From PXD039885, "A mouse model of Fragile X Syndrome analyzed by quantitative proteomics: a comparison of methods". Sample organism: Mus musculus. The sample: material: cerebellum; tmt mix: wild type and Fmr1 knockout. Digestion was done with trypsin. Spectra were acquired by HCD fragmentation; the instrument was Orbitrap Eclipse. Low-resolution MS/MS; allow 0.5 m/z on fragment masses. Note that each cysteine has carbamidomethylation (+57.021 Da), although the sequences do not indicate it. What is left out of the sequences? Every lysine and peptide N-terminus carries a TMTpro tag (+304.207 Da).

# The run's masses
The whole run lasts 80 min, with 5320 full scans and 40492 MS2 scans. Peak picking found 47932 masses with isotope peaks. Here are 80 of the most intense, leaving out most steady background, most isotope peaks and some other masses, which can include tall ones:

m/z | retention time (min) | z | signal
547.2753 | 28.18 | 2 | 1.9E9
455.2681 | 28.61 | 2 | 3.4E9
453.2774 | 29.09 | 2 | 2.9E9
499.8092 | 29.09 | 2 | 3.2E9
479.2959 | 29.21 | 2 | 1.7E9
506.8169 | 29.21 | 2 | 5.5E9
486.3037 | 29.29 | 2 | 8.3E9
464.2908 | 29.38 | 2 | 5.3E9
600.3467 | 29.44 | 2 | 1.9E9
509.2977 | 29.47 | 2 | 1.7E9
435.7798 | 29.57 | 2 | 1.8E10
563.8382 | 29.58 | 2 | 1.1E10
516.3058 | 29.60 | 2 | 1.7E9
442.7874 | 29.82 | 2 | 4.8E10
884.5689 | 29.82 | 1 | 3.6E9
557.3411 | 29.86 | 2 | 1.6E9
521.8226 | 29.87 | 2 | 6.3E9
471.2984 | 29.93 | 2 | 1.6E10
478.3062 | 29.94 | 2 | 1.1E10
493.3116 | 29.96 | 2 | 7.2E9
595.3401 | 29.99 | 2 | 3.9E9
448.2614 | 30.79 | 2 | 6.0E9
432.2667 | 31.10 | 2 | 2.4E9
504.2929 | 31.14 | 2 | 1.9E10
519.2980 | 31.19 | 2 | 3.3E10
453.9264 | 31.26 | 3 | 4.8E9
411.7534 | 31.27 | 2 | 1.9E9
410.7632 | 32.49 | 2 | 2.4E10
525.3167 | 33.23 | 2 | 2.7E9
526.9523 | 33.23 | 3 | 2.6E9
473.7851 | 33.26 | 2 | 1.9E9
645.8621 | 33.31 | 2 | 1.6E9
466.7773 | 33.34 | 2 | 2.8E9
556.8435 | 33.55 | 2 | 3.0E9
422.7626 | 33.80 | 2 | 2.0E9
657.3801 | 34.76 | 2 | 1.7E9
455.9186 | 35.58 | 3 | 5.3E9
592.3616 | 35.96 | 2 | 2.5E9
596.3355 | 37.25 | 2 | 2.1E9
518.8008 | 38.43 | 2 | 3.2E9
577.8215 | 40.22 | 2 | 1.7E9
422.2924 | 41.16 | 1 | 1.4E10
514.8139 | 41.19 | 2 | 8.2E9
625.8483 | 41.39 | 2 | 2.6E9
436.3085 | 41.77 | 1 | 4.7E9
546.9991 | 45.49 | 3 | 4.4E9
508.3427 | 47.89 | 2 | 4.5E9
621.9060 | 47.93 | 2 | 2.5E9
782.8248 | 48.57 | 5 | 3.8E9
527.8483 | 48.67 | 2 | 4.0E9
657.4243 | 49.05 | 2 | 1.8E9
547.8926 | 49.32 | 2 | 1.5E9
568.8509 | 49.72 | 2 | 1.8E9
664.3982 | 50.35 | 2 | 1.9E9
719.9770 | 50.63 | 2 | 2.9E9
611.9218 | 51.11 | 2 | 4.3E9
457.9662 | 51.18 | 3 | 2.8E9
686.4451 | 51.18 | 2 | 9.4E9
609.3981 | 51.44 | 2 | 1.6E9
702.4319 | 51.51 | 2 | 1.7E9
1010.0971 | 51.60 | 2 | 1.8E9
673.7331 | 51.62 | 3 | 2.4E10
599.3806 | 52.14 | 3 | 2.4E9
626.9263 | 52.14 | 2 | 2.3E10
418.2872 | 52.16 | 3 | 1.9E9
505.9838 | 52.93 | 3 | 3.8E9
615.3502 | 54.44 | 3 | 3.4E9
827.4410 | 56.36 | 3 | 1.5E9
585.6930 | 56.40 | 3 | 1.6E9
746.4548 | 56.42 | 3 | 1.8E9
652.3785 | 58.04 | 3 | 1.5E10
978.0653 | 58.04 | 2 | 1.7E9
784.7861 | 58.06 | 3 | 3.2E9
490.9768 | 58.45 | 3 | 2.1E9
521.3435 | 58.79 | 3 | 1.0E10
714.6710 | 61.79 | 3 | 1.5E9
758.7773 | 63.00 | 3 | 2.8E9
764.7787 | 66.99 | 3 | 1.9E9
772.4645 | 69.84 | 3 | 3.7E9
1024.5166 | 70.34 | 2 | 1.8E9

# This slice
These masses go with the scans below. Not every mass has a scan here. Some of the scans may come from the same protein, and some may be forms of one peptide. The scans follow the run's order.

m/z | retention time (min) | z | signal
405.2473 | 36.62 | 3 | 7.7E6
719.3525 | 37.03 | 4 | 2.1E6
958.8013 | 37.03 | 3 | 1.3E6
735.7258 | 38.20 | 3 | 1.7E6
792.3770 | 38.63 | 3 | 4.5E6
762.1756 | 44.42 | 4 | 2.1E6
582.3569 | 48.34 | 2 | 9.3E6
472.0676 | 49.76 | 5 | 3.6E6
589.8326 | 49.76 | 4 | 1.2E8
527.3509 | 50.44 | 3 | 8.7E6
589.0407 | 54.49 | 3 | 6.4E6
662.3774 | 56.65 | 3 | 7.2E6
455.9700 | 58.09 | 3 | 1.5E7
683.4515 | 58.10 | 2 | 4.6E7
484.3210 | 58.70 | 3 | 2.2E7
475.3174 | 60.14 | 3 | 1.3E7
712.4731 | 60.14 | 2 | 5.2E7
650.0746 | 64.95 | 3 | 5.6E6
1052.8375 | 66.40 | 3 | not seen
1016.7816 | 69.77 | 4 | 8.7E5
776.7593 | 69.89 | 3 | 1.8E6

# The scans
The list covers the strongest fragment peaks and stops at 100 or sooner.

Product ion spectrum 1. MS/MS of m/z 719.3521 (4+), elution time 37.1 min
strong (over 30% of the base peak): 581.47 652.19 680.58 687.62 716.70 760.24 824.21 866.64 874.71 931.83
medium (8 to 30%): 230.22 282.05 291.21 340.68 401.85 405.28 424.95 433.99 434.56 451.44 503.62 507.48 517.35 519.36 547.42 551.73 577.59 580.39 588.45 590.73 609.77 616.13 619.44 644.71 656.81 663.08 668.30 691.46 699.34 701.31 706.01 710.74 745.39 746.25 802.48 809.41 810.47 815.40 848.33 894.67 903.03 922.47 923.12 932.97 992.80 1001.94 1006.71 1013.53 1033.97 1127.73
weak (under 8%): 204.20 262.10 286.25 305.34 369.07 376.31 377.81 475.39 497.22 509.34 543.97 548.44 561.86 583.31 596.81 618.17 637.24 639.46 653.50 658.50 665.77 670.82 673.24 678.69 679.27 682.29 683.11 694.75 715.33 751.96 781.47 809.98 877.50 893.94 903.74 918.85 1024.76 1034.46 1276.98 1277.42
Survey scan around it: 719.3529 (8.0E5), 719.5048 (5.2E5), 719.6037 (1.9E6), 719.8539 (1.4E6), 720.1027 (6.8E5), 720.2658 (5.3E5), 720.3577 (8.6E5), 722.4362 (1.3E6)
Labelled peaks: 760.24 [y9²⁺], 581.47 [b2], 824.21 [y10²⁺], 931.83 [y13²⁺], 716.70 [y8²⁺], 874.71 [y11²⁺], 652.19 [y7²⁺], 680.58 [b3], 866.64 [b5], 809.41 [b4], 1033.97 [y15²⁺], 451.44 [y1], 1013.53 [b6], 1127.73 [b8], 903.03 [y12²⁺]
Proposed peptide: EM(+15.99)VEGM(+15.99)GGTQSEQYQEFRK [high, 99%]
Source protein: Phosphatidylinositol 3-kinase catalytic subunit type 3 (Pik3c3, Q6PF93)

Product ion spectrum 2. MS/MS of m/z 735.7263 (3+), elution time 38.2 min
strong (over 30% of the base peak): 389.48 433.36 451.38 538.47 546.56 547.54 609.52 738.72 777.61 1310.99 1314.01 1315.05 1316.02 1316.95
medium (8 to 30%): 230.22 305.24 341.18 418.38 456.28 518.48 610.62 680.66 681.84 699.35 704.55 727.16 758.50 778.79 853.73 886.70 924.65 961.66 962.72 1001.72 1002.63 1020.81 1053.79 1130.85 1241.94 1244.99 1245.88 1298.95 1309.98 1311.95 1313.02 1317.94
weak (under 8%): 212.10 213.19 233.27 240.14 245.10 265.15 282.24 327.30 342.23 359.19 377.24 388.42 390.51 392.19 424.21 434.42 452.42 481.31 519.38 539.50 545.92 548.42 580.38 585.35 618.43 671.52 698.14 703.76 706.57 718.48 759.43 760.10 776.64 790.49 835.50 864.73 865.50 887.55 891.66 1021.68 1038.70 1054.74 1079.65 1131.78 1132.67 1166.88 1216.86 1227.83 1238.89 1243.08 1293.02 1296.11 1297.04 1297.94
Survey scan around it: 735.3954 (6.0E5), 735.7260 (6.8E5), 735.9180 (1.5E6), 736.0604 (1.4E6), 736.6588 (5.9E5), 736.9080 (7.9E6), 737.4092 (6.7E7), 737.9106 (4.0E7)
Labelled peaks: 546.56 [b2], 777.61 [y5], 389.48 [y5²⁺], 433.36 [b1], 609.52 [y3], 451.38 [y1], 538.47 [y2], 547.54 [b2 iso1], 778.79 [y5 iso1], 680.66 [y4], 610.62 [y3 iso1], 1001.72 [b6], 305.24 [y3²⁺], 758.50 [b4], 961.66 [y7], 681.84 [y4 iso1], 1002.63 [b6 iso1], 518.48 [a2], 962.72 [y7 iso1], 886.70 [b5], 539.50 [y2 iso1], 481.31 [y7²⁺], 864.73 [y6], 671.52 [b9²⁺], 452.42 [y1 iso1], 887.55 [b5 iso1]
Proposed peptide: QIPDQDENPSPAASK [high, 99%]
Source protein: Serine/threonine-protein kinase 10 (Stk10, O55098)

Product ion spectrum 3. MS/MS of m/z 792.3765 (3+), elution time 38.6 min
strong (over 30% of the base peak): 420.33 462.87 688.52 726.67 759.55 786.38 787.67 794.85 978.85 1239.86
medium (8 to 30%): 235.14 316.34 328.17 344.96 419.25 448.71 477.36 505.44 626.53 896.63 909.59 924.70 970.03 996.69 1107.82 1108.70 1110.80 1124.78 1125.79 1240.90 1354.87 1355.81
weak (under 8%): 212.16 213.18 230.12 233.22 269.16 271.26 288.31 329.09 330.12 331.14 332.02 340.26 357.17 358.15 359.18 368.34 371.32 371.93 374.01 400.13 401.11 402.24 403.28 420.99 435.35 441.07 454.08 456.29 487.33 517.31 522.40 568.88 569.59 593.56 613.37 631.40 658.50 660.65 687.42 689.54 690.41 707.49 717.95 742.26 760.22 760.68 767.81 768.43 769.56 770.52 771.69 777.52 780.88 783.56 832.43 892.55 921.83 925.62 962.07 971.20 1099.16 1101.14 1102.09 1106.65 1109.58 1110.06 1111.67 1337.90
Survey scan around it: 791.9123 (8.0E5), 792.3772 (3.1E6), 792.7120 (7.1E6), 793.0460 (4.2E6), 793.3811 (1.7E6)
Labelled peaks: 787.67 [b5], 420.33 [b1], 794.85 [y7 or y14²⁺], 978.85 [y18²⁺], 688.52 [b4], 1239.86 [y11], 462.87 [b6²⁺], 726.67 [y13²⁺], 996.69 [y9], 1124.78 [y10], 1354.87 [y12], 924.70 [b6], 344.96 [b4²⁺], 505.44 [y4-NH3], 626.53 [b9²⁺], 1125.79 [y10 iso1], 909.59 [y8], 1355.81 [y12 iso1], 1240.90 [y11 iso1], 896.63 [a6], 316.34 [b3²⁺], 631.40 [b3], 593.56 [y5], 435.35 [y3], 522.40 [y4], 707.49 [y6], 925.62 [b6 iso1]
Proposed peptide: DPNGVHPDDQSDSNASFLR [high, 99%]
Source protein: Isoform 6 of Ankyrin-2 (Ank2, Q8C8R3-6)

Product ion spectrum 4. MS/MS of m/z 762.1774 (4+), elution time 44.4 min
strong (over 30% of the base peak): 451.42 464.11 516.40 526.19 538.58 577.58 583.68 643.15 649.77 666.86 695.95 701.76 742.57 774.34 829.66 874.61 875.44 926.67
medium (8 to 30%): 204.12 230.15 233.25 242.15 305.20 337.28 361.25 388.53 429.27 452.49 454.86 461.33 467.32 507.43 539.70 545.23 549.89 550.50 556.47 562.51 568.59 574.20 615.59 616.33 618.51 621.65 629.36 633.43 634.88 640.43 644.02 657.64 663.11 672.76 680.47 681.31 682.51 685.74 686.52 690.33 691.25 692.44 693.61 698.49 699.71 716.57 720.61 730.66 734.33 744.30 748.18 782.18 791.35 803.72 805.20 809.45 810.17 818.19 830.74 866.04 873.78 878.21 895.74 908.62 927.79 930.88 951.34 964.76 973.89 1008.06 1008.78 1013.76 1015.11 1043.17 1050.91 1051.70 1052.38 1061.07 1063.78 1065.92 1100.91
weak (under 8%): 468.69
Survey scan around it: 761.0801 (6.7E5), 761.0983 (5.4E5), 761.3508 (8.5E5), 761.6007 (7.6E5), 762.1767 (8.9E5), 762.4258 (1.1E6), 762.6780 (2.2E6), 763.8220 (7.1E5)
Labelled peaks: 583.68 [b10³⁺], 538.58 [y2], 526.19 [b4²⁺], 926.67 [y6], 451.42 [y1], 874.61 [b10²⁺], 464.11 [y6²⁺], 742.57 [y4], 643.15 [b6²⁺], 829.66 [y5], 649.77 [b12³⁺ or y10²⁺], 774.34 [b8²⁺], 927.79 [y6 iso1], 830.74 [y5 iso1], 539.70 [y2 iso1], 1050.91 [b4], 716.57 [b7²⁺], 452.49 [y1 iso1], 618.51 [b3], 973.89 [b12²⁺], 1013.76 [y7], 908.62 [y6-H2O]
Proposed peptide: SLIKPHFDSNPTSSPSGFSK [high, 99%]
Source protein: Myelin transcription factor 1 (Myt1, Q8CFC2)

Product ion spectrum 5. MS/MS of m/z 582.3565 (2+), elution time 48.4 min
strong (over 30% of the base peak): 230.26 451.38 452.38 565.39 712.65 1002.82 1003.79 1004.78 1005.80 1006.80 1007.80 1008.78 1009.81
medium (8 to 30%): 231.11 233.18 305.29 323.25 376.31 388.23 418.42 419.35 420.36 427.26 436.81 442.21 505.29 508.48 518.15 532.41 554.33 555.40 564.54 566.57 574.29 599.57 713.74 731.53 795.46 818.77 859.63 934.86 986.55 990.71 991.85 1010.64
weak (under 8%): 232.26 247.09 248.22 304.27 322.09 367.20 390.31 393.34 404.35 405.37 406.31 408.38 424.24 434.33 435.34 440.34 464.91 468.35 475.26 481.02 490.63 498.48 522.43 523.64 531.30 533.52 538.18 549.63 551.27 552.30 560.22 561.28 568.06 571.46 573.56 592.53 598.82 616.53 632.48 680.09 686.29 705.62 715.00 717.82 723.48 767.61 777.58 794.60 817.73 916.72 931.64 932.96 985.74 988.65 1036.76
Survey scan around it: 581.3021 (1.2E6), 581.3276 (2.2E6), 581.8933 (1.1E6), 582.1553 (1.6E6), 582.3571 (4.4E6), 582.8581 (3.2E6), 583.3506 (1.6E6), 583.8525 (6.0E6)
Labelled peaks: no ion series assigned
Proposed peptide: none found

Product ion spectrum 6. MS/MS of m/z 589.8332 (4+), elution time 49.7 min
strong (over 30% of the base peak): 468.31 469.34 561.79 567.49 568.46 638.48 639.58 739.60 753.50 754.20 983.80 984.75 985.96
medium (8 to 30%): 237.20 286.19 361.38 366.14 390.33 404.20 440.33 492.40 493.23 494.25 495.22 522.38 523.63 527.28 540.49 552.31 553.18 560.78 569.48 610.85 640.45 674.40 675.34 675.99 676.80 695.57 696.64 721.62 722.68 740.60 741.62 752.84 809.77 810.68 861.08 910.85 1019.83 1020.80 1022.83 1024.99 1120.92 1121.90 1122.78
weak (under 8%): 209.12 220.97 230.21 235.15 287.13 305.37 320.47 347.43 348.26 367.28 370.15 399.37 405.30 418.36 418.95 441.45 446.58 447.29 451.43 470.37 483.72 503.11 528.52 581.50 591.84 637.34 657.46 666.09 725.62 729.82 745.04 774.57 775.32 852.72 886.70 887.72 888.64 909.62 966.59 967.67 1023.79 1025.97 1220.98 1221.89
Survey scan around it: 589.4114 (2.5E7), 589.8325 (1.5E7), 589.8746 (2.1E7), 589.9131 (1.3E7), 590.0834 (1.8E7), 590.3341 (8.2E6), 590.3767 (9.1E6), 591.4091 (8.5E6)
Labelled peaks: 567.49 [b2], 983.80 [y8], 638.48 [b3], 468.31 [b1], 739.60 [b4], 721.62 [b4-H2O], 675.34 [y11²⁺], 492.40 [y8²⁺], 527.28 [y4], 674.40 [y5], 440.33 [a1], 390.33 [y3], 809.77 [y14²⁺], 657.46 [y5-NH3], 852.72 [b5], 909.62 [b6]
Proposed peptide: YVATLGVEVHPLVFHTNR [high, 99%]
Source protein: GTP-binding nuclear protein Ran (Ran, P62827)

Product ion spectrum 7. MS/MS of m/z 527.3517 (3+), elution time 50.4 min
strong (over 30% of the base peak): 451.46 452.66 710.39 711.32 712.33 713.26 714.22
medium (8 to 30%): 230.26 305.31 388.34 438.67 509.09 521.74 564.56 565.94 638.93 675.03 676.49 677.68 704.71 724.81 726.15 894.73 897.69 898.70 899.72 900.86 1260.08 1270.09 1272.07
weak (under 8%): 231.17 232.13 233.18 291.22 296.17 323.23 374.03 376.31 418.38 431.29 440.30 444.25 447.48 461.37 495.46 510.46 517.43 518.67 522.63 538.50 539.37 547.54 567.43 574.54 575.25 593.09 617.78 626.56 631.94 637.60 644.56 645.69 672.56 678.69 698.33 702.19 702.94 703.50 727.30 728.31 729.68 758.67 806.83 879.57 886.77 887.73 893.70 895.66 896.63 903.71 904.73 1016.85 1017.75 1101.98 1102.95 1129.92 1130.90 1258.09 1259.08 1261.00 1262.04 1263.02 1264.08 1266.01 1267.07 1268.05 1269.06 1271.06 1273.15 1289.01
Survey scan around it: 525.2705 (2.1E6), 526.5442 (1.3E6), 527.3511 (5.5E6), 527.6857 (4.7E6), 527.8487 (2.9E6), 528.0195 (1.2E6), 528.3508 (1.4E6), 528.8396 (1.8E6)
Labelled peaks: 452.66 [b5²⁺], 451.46 [y1], 564.56 [y2], 509.09 [b6²⁺], 677.68 [y3], 521.74 [p-H2O³⁺], 644.56 [b3-NH3], 903.71 [b5], 1129.92 [b7], 1016.85 [b6], 574.54 [b2], 1017.75 [b6 iso1], 678.69 [y3 iso1], 461.37 [b1], 904.73 [b5 iso1]
Proposed peptide: RLSLELLK [high, 98%]
Source protein: Serine/threonine-protein kinase mTOR (Mtor, Q9JLN9)

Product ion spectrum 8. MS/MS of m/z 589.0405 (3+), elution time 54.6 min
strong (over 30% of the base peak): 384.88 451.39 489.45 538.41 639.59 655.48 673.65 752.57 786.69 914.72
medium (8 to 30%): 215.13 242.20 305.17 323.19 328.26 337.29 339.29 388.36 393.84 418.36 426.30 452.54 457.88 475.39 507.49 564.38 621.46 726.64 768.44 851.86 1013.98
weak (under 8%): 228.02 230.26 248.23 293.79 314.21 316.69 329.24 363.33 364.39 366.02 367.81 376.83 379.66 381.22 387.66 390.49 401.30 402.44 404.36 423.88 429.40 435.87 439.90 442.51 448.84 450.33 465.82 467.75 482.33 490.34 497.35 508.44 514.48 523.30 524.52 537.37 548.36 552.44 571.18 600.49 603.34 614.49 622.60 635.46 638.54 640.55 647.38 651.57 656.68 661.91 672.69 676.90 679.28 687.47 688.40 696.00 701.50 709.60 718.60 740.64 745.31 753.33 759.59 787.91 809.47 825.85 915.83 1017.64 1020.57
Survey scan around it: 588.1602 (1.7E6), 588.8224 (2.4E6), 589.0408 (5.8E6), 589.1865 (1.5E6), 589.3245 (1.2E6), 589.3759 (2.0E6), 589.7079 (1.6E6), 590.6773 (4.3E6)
Labelled peaks: 639.59 [y3], 673.65 [b4], 538.41 [y2], 384.88 [b5-H2O²⁺], 451.39 [y1], 655.48 [b4-H2O], 489.45 [b2], 914.72 [b6], 752.57 [y4], 786.69 [b5], 457.88 [b6²⁺], 418.36 [b1], 1013.98 [b7], 851.86 [y5], 507.49 [b7²⁺], 393.84 [b5²⁺], 426.30 [y5²⁺], 452.54 [y1 iso1], 621.46 [y3-H2O], 640.55 [y3 iso1], 490.34 [b2 iso1], 390.49 [a1], 915.83 [b6 iso1]
Proposed peptide: IAPSLQVITSK [high, 99%]
Source protein: Serine/threonine-protein kinase mTOR (Mtor, Q9JLN9)

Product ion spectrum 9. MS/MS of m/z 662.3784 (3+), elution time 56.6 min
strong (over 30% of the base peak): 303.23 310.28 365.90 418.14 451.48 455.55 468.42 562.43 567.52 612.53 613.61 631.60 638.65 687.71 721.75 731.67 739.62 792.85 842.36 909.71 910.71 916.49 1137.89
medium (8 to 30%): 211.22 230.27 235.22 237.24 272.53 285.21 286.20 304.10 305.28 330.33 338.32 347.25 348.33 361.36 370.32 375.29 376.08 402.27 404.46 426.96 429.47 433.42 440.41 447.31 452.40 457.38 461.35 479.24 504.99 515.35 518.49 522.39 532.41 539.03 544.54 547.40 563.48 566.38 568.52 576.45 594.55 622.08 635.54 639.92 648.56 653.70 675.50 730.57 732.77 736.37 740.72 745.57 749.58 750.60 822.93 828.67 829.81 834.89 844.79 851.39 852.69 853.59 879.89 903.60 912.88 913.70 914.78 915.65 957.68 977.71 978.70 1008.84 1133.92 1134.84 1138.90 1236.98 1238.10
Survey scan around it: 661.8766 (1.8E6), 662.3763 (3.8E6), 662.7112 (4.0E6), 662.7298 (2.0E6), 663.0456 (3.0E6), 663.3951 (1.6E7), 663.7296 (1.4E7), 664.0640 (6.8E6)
Relative to scan 6, the neutral mass is about 371.19 Da lighter. Recurring here: that scan's b1, b3, b4, b5 and b6. Shifted by that mass: scan 6's y5 to 303.23 (y2 here), y8 to 612.53 (y5 here).
Labelled peaks: 739.62 [b4], 612.53 [y5], 638.65 [b3], 909.71 [b6], 567.52 [b2 or y10²⁺], 303.23 [y2], 468.42 [b1], 687.71 [b10²⁺], 842.36 [b13²⁺], 1137.89 [b8], 792.85 [b12²⁺], 910.71 [b6 iso1], 613.61 [y5 iso1], 749.58 [y6], 740.72 [b4 iso1], 852.69 [b5], 504.99 [b7²⁺], 1138.90 [b8 iso1], 440.41 [a1], 402.27 [y3], 1008.84 [b7], 853.59 [b5 iso1], 539.03 [y9²⁺], 515.35 [y4], 736.37 [b11²⁺], 977.71 [y8], 750.60 [y6 iso1]
Proposed peptide: YVATLGVEVHPLVFH [high, 99%]
Source protein: GTP-binding nuclear protein Ran (Ran, P62827)

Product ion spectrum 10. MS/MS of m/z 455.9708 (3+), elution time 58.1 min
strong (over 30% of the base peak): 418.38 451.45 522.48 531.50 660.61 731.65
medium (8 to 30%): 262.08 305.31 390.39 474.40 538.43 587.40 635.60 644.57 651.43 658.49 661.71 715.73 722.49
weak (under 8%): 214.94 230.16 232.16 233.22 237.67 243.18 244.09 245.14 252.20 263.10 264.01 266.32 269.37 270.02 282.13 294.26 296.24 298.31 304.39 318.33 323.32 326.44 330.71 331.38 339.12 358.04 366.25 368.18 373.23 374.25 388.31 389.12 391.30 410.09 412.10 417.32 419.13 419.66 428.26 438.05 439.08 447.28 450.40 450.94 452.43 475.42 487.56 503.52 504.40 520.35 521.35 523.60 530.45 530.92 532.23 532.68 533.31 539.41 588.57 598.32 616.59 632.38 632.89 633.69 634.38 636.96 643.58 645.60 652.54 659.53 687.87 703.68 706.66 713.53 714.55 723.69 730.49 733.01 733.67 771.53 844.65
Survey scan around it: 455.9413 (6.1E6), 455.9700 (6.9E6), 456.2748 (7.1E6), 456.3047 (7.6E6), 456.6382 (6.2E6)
Labelled peaks: 522.48 [y2], 731.65 [b4], 660.61 [b3], 531.50 [b2], 418.38 [b1 or y5²⁺], 451.45 [y1], 262.08 [y2²⁺], 390.39 [a1], 635.60 [y3], 661.71 [b3 iso1], 452.43 [y1 iso1], 503.52 [a2], 523.60 [y2 iso1], 844.65 [b5], 706.66 [y4]
Proposed peptide: ILEALAK [high, 99%]
Source protein: Phosphatidylinositol 3,4,5-trisphosphate-dependent Rac exchanger 2 protein (Prex2, Q3LAC4)

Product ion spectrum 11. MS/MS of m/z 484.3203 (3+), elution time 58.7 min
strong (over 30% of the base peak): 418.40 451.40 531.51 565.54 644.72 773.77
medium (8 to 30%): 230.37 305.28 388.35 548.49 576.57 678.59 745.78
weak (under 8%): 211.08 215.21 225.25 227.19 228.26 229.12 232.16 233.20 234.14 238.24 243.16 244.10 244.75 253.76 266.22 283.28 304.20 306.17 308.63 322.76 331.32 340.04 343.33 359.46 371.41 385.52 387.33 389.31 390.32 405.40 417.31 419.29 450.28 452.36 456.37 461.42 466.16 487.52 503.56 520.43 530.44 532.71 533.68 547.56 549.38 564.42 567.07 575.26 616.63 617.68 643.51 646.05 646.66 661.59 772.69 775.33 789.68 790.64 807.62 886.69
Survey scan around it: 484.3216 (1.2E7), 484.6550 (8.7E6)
Labelled peaks: 531.51 [b2], 773.77 [b4], 565.54 [y2], 644.72 [b3], 418.40 [b1], 451.40 [y1], 548.49 [y2-NH3], 678.59 [y3], 503.56 [a2], 616.63 [a3], 419.29 [b1 iso1], 452.36 [y1 iso1], 661.59 [y3-NH3], 807.62 [y4], 283.28 [y2²⁺], 547.56 [y2-H2O], 549.38 [y2-NH3 iso1]
Proposed peptide: LLLELNK [medium, 75%]; alternatively IILELNK [very low, 10%]; alternatively LLLEINK [very low, 10%]
Leucine and isoleucine cannot be told apart here.
Source protein: Phosphatidylinositol 3,4,5-trisphosphate-dependent Rac exchanger 2 protein (Prex2, Q3LAC4) (or a close relative)

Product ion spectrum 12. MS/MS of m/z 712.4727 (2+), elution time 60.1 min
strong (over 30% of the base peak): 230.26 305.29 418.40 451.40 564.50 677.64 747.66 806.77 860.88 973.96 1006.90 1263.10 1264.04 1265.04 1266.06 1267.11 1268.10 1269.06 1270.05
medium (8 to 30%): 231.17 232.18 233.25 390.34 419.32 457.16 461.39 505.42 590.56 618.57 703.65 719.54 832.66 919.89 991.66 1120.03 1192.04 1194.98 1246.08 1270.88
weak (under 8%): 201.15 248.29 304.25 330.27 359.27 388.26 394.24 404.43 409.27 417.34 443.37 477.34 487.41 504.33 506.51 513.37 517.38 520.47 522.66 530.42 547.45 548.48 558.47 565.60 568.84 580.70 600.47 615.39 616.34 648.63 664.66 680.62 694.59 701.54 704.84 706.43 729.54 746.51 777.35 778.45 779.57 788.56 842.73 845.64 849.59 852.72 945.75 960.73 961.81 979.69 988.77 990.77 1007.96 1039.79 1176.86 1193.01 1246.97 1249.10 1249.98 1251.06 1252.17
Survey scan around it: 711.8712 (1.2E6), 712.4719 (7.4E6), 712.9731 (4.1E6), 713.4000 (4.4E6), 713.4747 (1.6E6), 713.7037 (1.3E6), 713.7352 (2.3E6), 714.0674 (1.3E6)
Against scan 7, this peptide measures about 156.10 Da lighter. The peaks in common include that scan's y1, y2 and y3. Moved by the same mass: that scan's b2 to 418.40 (b1 here), b5 to 747.66 (b4 here), b6 to 860.88 (b5 here), b7 to 973.96 (b6 here).
Labelled peaks: 747.66 [b4], 418.40 [b1], 451.40 [y1], 860.88 [b5], 973.96 [b6], 1006.90 [y6], 677.64 [y3], 564.50 [y2], 806.77 [y4], 505.42 [b2], 390.34 [a1], 618.57 [b3], 919.89 [y5], 703.65 [p-H2O²⁺], 719.54 [a4], 832.66 [a5], 590.56 [a3], 419.32 [b1 iso1], 600.47 [b3-H2O], 565.60 [y2 iso1], 1007.96 [y6 iso1], 487.41 [b2-H2O], 988.77 [y6-H2O], 506.51 [b2 iso1], 842.73 [b5-H2O], 547.45 [y2-NH3], 729.54 [b4-H2O]
Proposed peptide: LSLELLK [fairly high, 85%]; alternatively LSLELIK [very low, 10%]
Leucine and isoleucine cannot be told apart here.
Source protein: Serine/threonine-protein kinase mTOR (Mtor, Q9JLN9) (or a close relative)

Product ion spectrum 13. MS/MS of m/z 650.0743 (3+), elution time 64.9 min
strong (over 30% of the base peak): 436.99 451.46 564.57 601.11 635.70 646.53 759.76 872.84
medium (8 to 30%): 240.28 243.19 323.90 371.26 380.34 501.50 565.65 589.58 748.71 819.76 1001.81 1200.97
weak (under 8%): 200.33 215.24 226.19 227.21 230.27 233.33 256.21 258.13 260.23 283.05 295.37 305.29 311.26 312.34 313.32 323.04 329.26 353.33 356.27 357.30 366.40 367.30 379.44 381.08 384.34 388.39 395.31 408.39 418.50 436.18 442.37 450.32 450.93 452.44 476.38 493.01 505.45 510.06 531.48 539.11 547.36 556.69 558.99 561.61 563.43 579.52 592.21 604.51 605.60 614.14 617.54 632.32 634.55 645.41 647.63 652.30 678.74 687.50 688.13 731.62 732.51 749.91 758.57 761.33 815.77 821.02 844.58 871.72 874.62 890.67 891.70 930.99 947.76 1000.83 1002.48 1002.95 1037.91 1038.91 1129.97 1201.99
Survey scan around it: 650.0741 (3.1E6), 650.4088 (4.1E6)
Labelled peaks: 759.76 [b5], 635.70 [y3], 601.11 [b9²⁺], 451.46 [y1], 564.57 [y2], 872.84 [b6], 436.99 [b6²⁺], 646.53 [b4], 748.71 [y4], 380.34 [b5²⁺], 501.50 [b7²⁺], 1001.81 [b7], 323.90 [b4²⁺], 819.76 [y5], 1200.97 [b9], 589.58 [b3], 452.44 [y1 iso1], 476.38 [b2], 1129.97 [b8], 652.30 [y9²⁺], 647.63 [b4 iso1], 749.91 [y4 iso1], 947.76 [y6], 561.61 [a3], 1201.99 [b9 iso1]
Proposed peptide: GNLGLLEQAIALK [high, 99%]
Source protein: Myelin transcription factor 1 (Myt1, Q8CFC2)

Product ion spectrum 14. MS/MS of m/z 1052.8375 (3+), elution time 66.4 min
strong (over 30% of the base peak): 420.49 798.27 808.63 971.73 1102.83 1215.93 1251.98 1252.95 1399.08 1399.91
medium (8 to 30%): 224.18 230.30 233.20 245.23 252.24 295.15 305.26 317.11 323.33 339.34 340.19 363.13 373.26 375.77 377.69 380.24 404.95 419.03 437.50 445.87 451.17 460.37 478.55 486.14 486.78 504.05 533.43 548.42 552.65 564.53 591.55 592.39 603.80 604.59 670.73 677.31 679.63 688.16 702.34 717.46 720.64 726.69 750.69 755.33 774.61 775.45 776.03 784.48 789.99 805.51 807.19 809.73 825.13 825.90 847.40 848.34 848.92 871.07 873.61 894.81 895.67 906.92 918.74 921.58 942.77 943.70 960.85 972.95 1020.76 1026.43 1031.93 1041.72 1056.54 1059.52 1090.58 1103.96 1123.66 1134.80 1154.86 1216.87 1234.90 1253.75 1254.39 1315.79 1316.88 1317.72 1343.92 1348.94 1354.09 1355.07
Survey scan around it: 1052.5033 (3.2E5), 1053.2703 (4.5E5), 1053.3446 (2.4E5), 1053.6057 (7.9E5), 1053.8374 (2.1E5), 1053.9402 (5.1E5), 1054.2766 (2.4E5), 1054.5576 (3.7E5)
Labelled peaks: 971.73 [b5], 1102.83 [b6], 808.63 [b4], 798.27 [b10²⁺], 420.49 [b1], 1215.93 [b7], 784.48 [y6], 1343.92 [b8], 1216.87 [b7 iso1], 1103.96 [b6 iso1], 943.70 [a5], 1026.43 [b14²⁺], 679.63 [b3], 1315.79 [y11], 809.73 [b4 iso1]
Proposed peptide: DQMEYMLQNHVFPLFSSELGYM(+15.99)R selected as M+1 [high, 98%]
Source protein: Importin-7 (Ipo7, Q9EPL8)

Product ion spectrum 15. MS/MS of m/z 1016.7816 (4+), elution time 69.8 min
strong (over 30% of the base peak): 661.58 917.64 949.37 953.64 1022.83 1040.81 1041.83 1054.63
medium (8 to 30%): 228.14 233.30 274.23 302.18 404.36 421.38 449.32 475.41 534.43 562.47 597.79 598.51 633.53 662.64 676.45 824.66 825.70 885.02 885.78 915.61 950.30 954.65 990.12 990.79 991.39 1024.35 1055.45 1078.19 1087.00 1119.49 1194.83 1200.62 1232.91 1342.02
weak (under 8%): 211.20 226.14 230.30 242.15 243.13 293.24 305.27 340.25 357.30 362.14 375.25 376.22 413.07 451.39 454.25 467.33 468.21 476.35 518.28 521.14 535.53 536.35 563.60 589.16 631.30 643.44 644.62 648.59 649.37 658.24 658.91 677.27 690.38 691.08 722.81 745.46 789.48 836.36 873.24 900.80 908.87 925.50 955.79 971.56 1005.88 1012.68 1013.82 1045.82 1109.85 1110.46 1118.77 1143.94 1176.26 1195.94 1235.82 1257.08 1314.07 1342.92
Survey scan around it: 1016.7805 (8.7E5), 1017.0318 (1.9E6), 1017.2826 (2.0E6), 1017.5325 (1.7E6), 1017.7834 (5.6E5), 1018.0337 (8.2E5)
Labelled peaks: 1040.81 [b7], 661.58 [b4], 953.64 [b6], 949.37 [y14²⁺], 1041.83 [b7 iso1], 824.66 [b5], 562.47 [b3], 954.65 [b6 iso1], 404.36 [b1], 662.64 [b4 iso1], 534.43 [a3], 633.53 [a4], 475.41 [b2], 598.51 [y2], 825.70 [b5 iso1], 1194.83 [b9], 1118.77 [y17²⁺], 1005.88 [y15²⁺], 1195.94 [b9 iso1], 451.39 [y1], 563.60 [b3 iso1], 357.30 [y3²⁺], 476.35 [b2 iso1]
Proposed peptide: VASVYESPGFFLNLEPIPGALDALREM(+15.99)NDM(+15.99)K [high, 98%]
Source protein: 5'(3')-deoxyribonucleotidase, cytosolic type (Nt5c, Q9JM14)

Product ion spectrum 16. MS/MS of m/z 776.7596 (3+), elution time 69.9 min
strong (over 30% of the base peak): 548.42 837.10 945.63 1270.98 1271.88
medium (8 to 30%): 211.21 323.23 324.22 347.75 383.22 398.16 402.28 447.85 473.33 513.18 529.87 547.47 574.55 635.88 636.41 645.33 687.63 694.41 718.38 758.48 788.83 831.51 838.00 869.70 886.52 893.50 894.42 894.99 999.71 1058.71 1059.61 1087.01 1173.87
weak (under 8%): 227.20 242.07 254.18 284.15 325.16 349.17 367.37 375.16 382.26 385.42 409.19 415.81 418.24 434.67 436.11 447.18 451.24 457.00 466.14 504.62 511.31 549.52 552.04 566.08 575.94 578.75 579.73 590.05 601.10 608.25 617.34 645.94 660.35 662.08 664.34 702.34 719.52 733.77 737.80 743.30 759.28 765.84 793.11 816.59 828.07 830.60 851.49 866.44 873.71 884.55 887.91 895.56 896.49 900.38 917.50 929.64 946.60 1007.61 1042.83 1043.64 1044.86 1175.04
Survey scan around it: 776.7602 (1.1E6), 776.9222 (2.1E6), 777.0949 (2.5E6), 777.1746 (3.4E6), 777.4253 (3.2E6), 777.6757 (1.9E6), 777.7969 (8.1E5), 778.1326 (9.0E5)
Labelled peaks: 1270.98 [y12], 548.42 [b2], 945.63 [b5], 1271.88 [y12 iso1], 886.52 [y8], 1058.71 [b6], 758.48 [y7], 1059.61 [b6 iso1], 1087.01 [y10], 687.63 [y6], 999.71 [y9], 574.55 [y5], 645.33 [b3], 1173.87 [y11], 831.51 [b4], 635.88 [y12²⁺], 759.28 [y7 iso1], 946.60 [b5 iso1], 549.52 [b2 iso1], 1175.04 [y11 iso1]
Proposed peptide: QDPWNLPSSIQALAQSIR [high, 99%]
Source protein: Phosphatidylinositol 3,4,5-trisphosphate-dependent Rac exchanger 2 protein (Prex2, Q3LAC4)

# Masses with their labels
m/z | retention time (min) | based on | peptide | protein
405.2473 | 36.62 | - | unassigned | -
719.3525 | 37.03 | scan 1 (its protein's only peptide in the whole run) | EM(+15.99)VEGM(+15.99)GGTQSEQYQEFRK | Pik3c3 (rests on one peptide)
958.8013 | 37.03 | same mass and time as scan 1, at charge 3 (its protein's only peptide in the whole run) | EM(+15.99)VEGM(+15.99)GGTQSEQYQEFRK | Pik3c3 (rests on one peptide)
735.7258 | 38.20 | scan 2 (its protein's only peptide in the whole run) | QIPDQDENPSPAASK | Stk10 (rests on one peptide)
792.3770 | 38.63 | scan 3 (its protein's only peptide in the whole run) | DPNGVHPDDQSDSNASFLR | Ank2 (rests on one peptide)
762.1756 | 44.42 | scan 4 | SLIKPHFDSNPTSSPSGFSK | Myt1
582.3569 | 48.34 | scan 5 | unassigned | -
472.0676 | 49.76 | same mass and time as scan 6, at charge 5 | YVATLGVEVHPLVFHTNR | Ran
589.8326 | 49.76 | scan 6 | YVATLGVEVHPLVFHTNR | Ran
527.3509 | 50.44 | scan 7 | RLSLELLK | Mtor
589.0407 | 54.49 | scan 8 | IAPSLQVITSK | Mtor
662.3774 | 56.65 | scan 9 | YVATLGVEVHPLVFH | Ran
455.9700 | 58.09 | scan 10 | ILEALAK | Prex2
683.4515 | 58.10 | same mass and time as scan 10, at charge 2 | ILEALAK | Prex2
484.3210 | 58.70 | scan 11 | LLLELNK (I or L uncertain) | Prex2 (or a close relative)
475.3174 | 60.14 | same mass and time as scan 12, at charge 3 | LSLELLK | Mtor (or a close relative)
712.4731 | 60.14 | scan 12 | LSLELLK | Mtor (or a close relative)
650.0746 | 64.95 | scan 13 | GNLGLLEQAIALK | Myt1
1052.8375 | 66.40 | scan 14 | DQMEYMLQNHVFPLFSSELGYM(+15.99)R selected as M+1 | Ipo7
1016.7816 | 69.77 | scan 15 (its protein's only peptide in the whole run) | VASVYESPGFFLNLEPIPGALDALREM(+15.99)NDM(+15.99)K | Nt5c (rests on one peptide)
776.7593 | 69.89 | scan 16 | QDPWNLPSSIQALAQSIR | Prex2

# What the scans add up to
- Scans 4 and 13: 2 peptides of Myelin transcription factor 1 (Myt1, Q8CFC2). These scans cover residues 135-154 and 378-390 of its 1127 residues.
- Scans 6 and 9: 2 peptides of GTP-binding nuclear protein Ran (Ran, P62827). These scans cover residues 39-56 of its 216 residues.
- Scans 7, 8 and 12: 3 peptides of Serine/threonine-protein kinase mTOR (Mtor, Q9JLN9). These scans cover residues 1286-1293 and 2156-2166 of its 2549 residues. 1 of the peptides could also come from a close relative.
- Scans 10, 11 and 16: 3 peptides of Phosphatidylinositol 3,4,5-trisphosphate-dependent Rac exchanger 2 protein (Prex2, Q3LAC4). These scans cover residues 124-130, 844-850 and 1212-1229 of its 1598 residues. 1 of the peptides could also come from a close relative.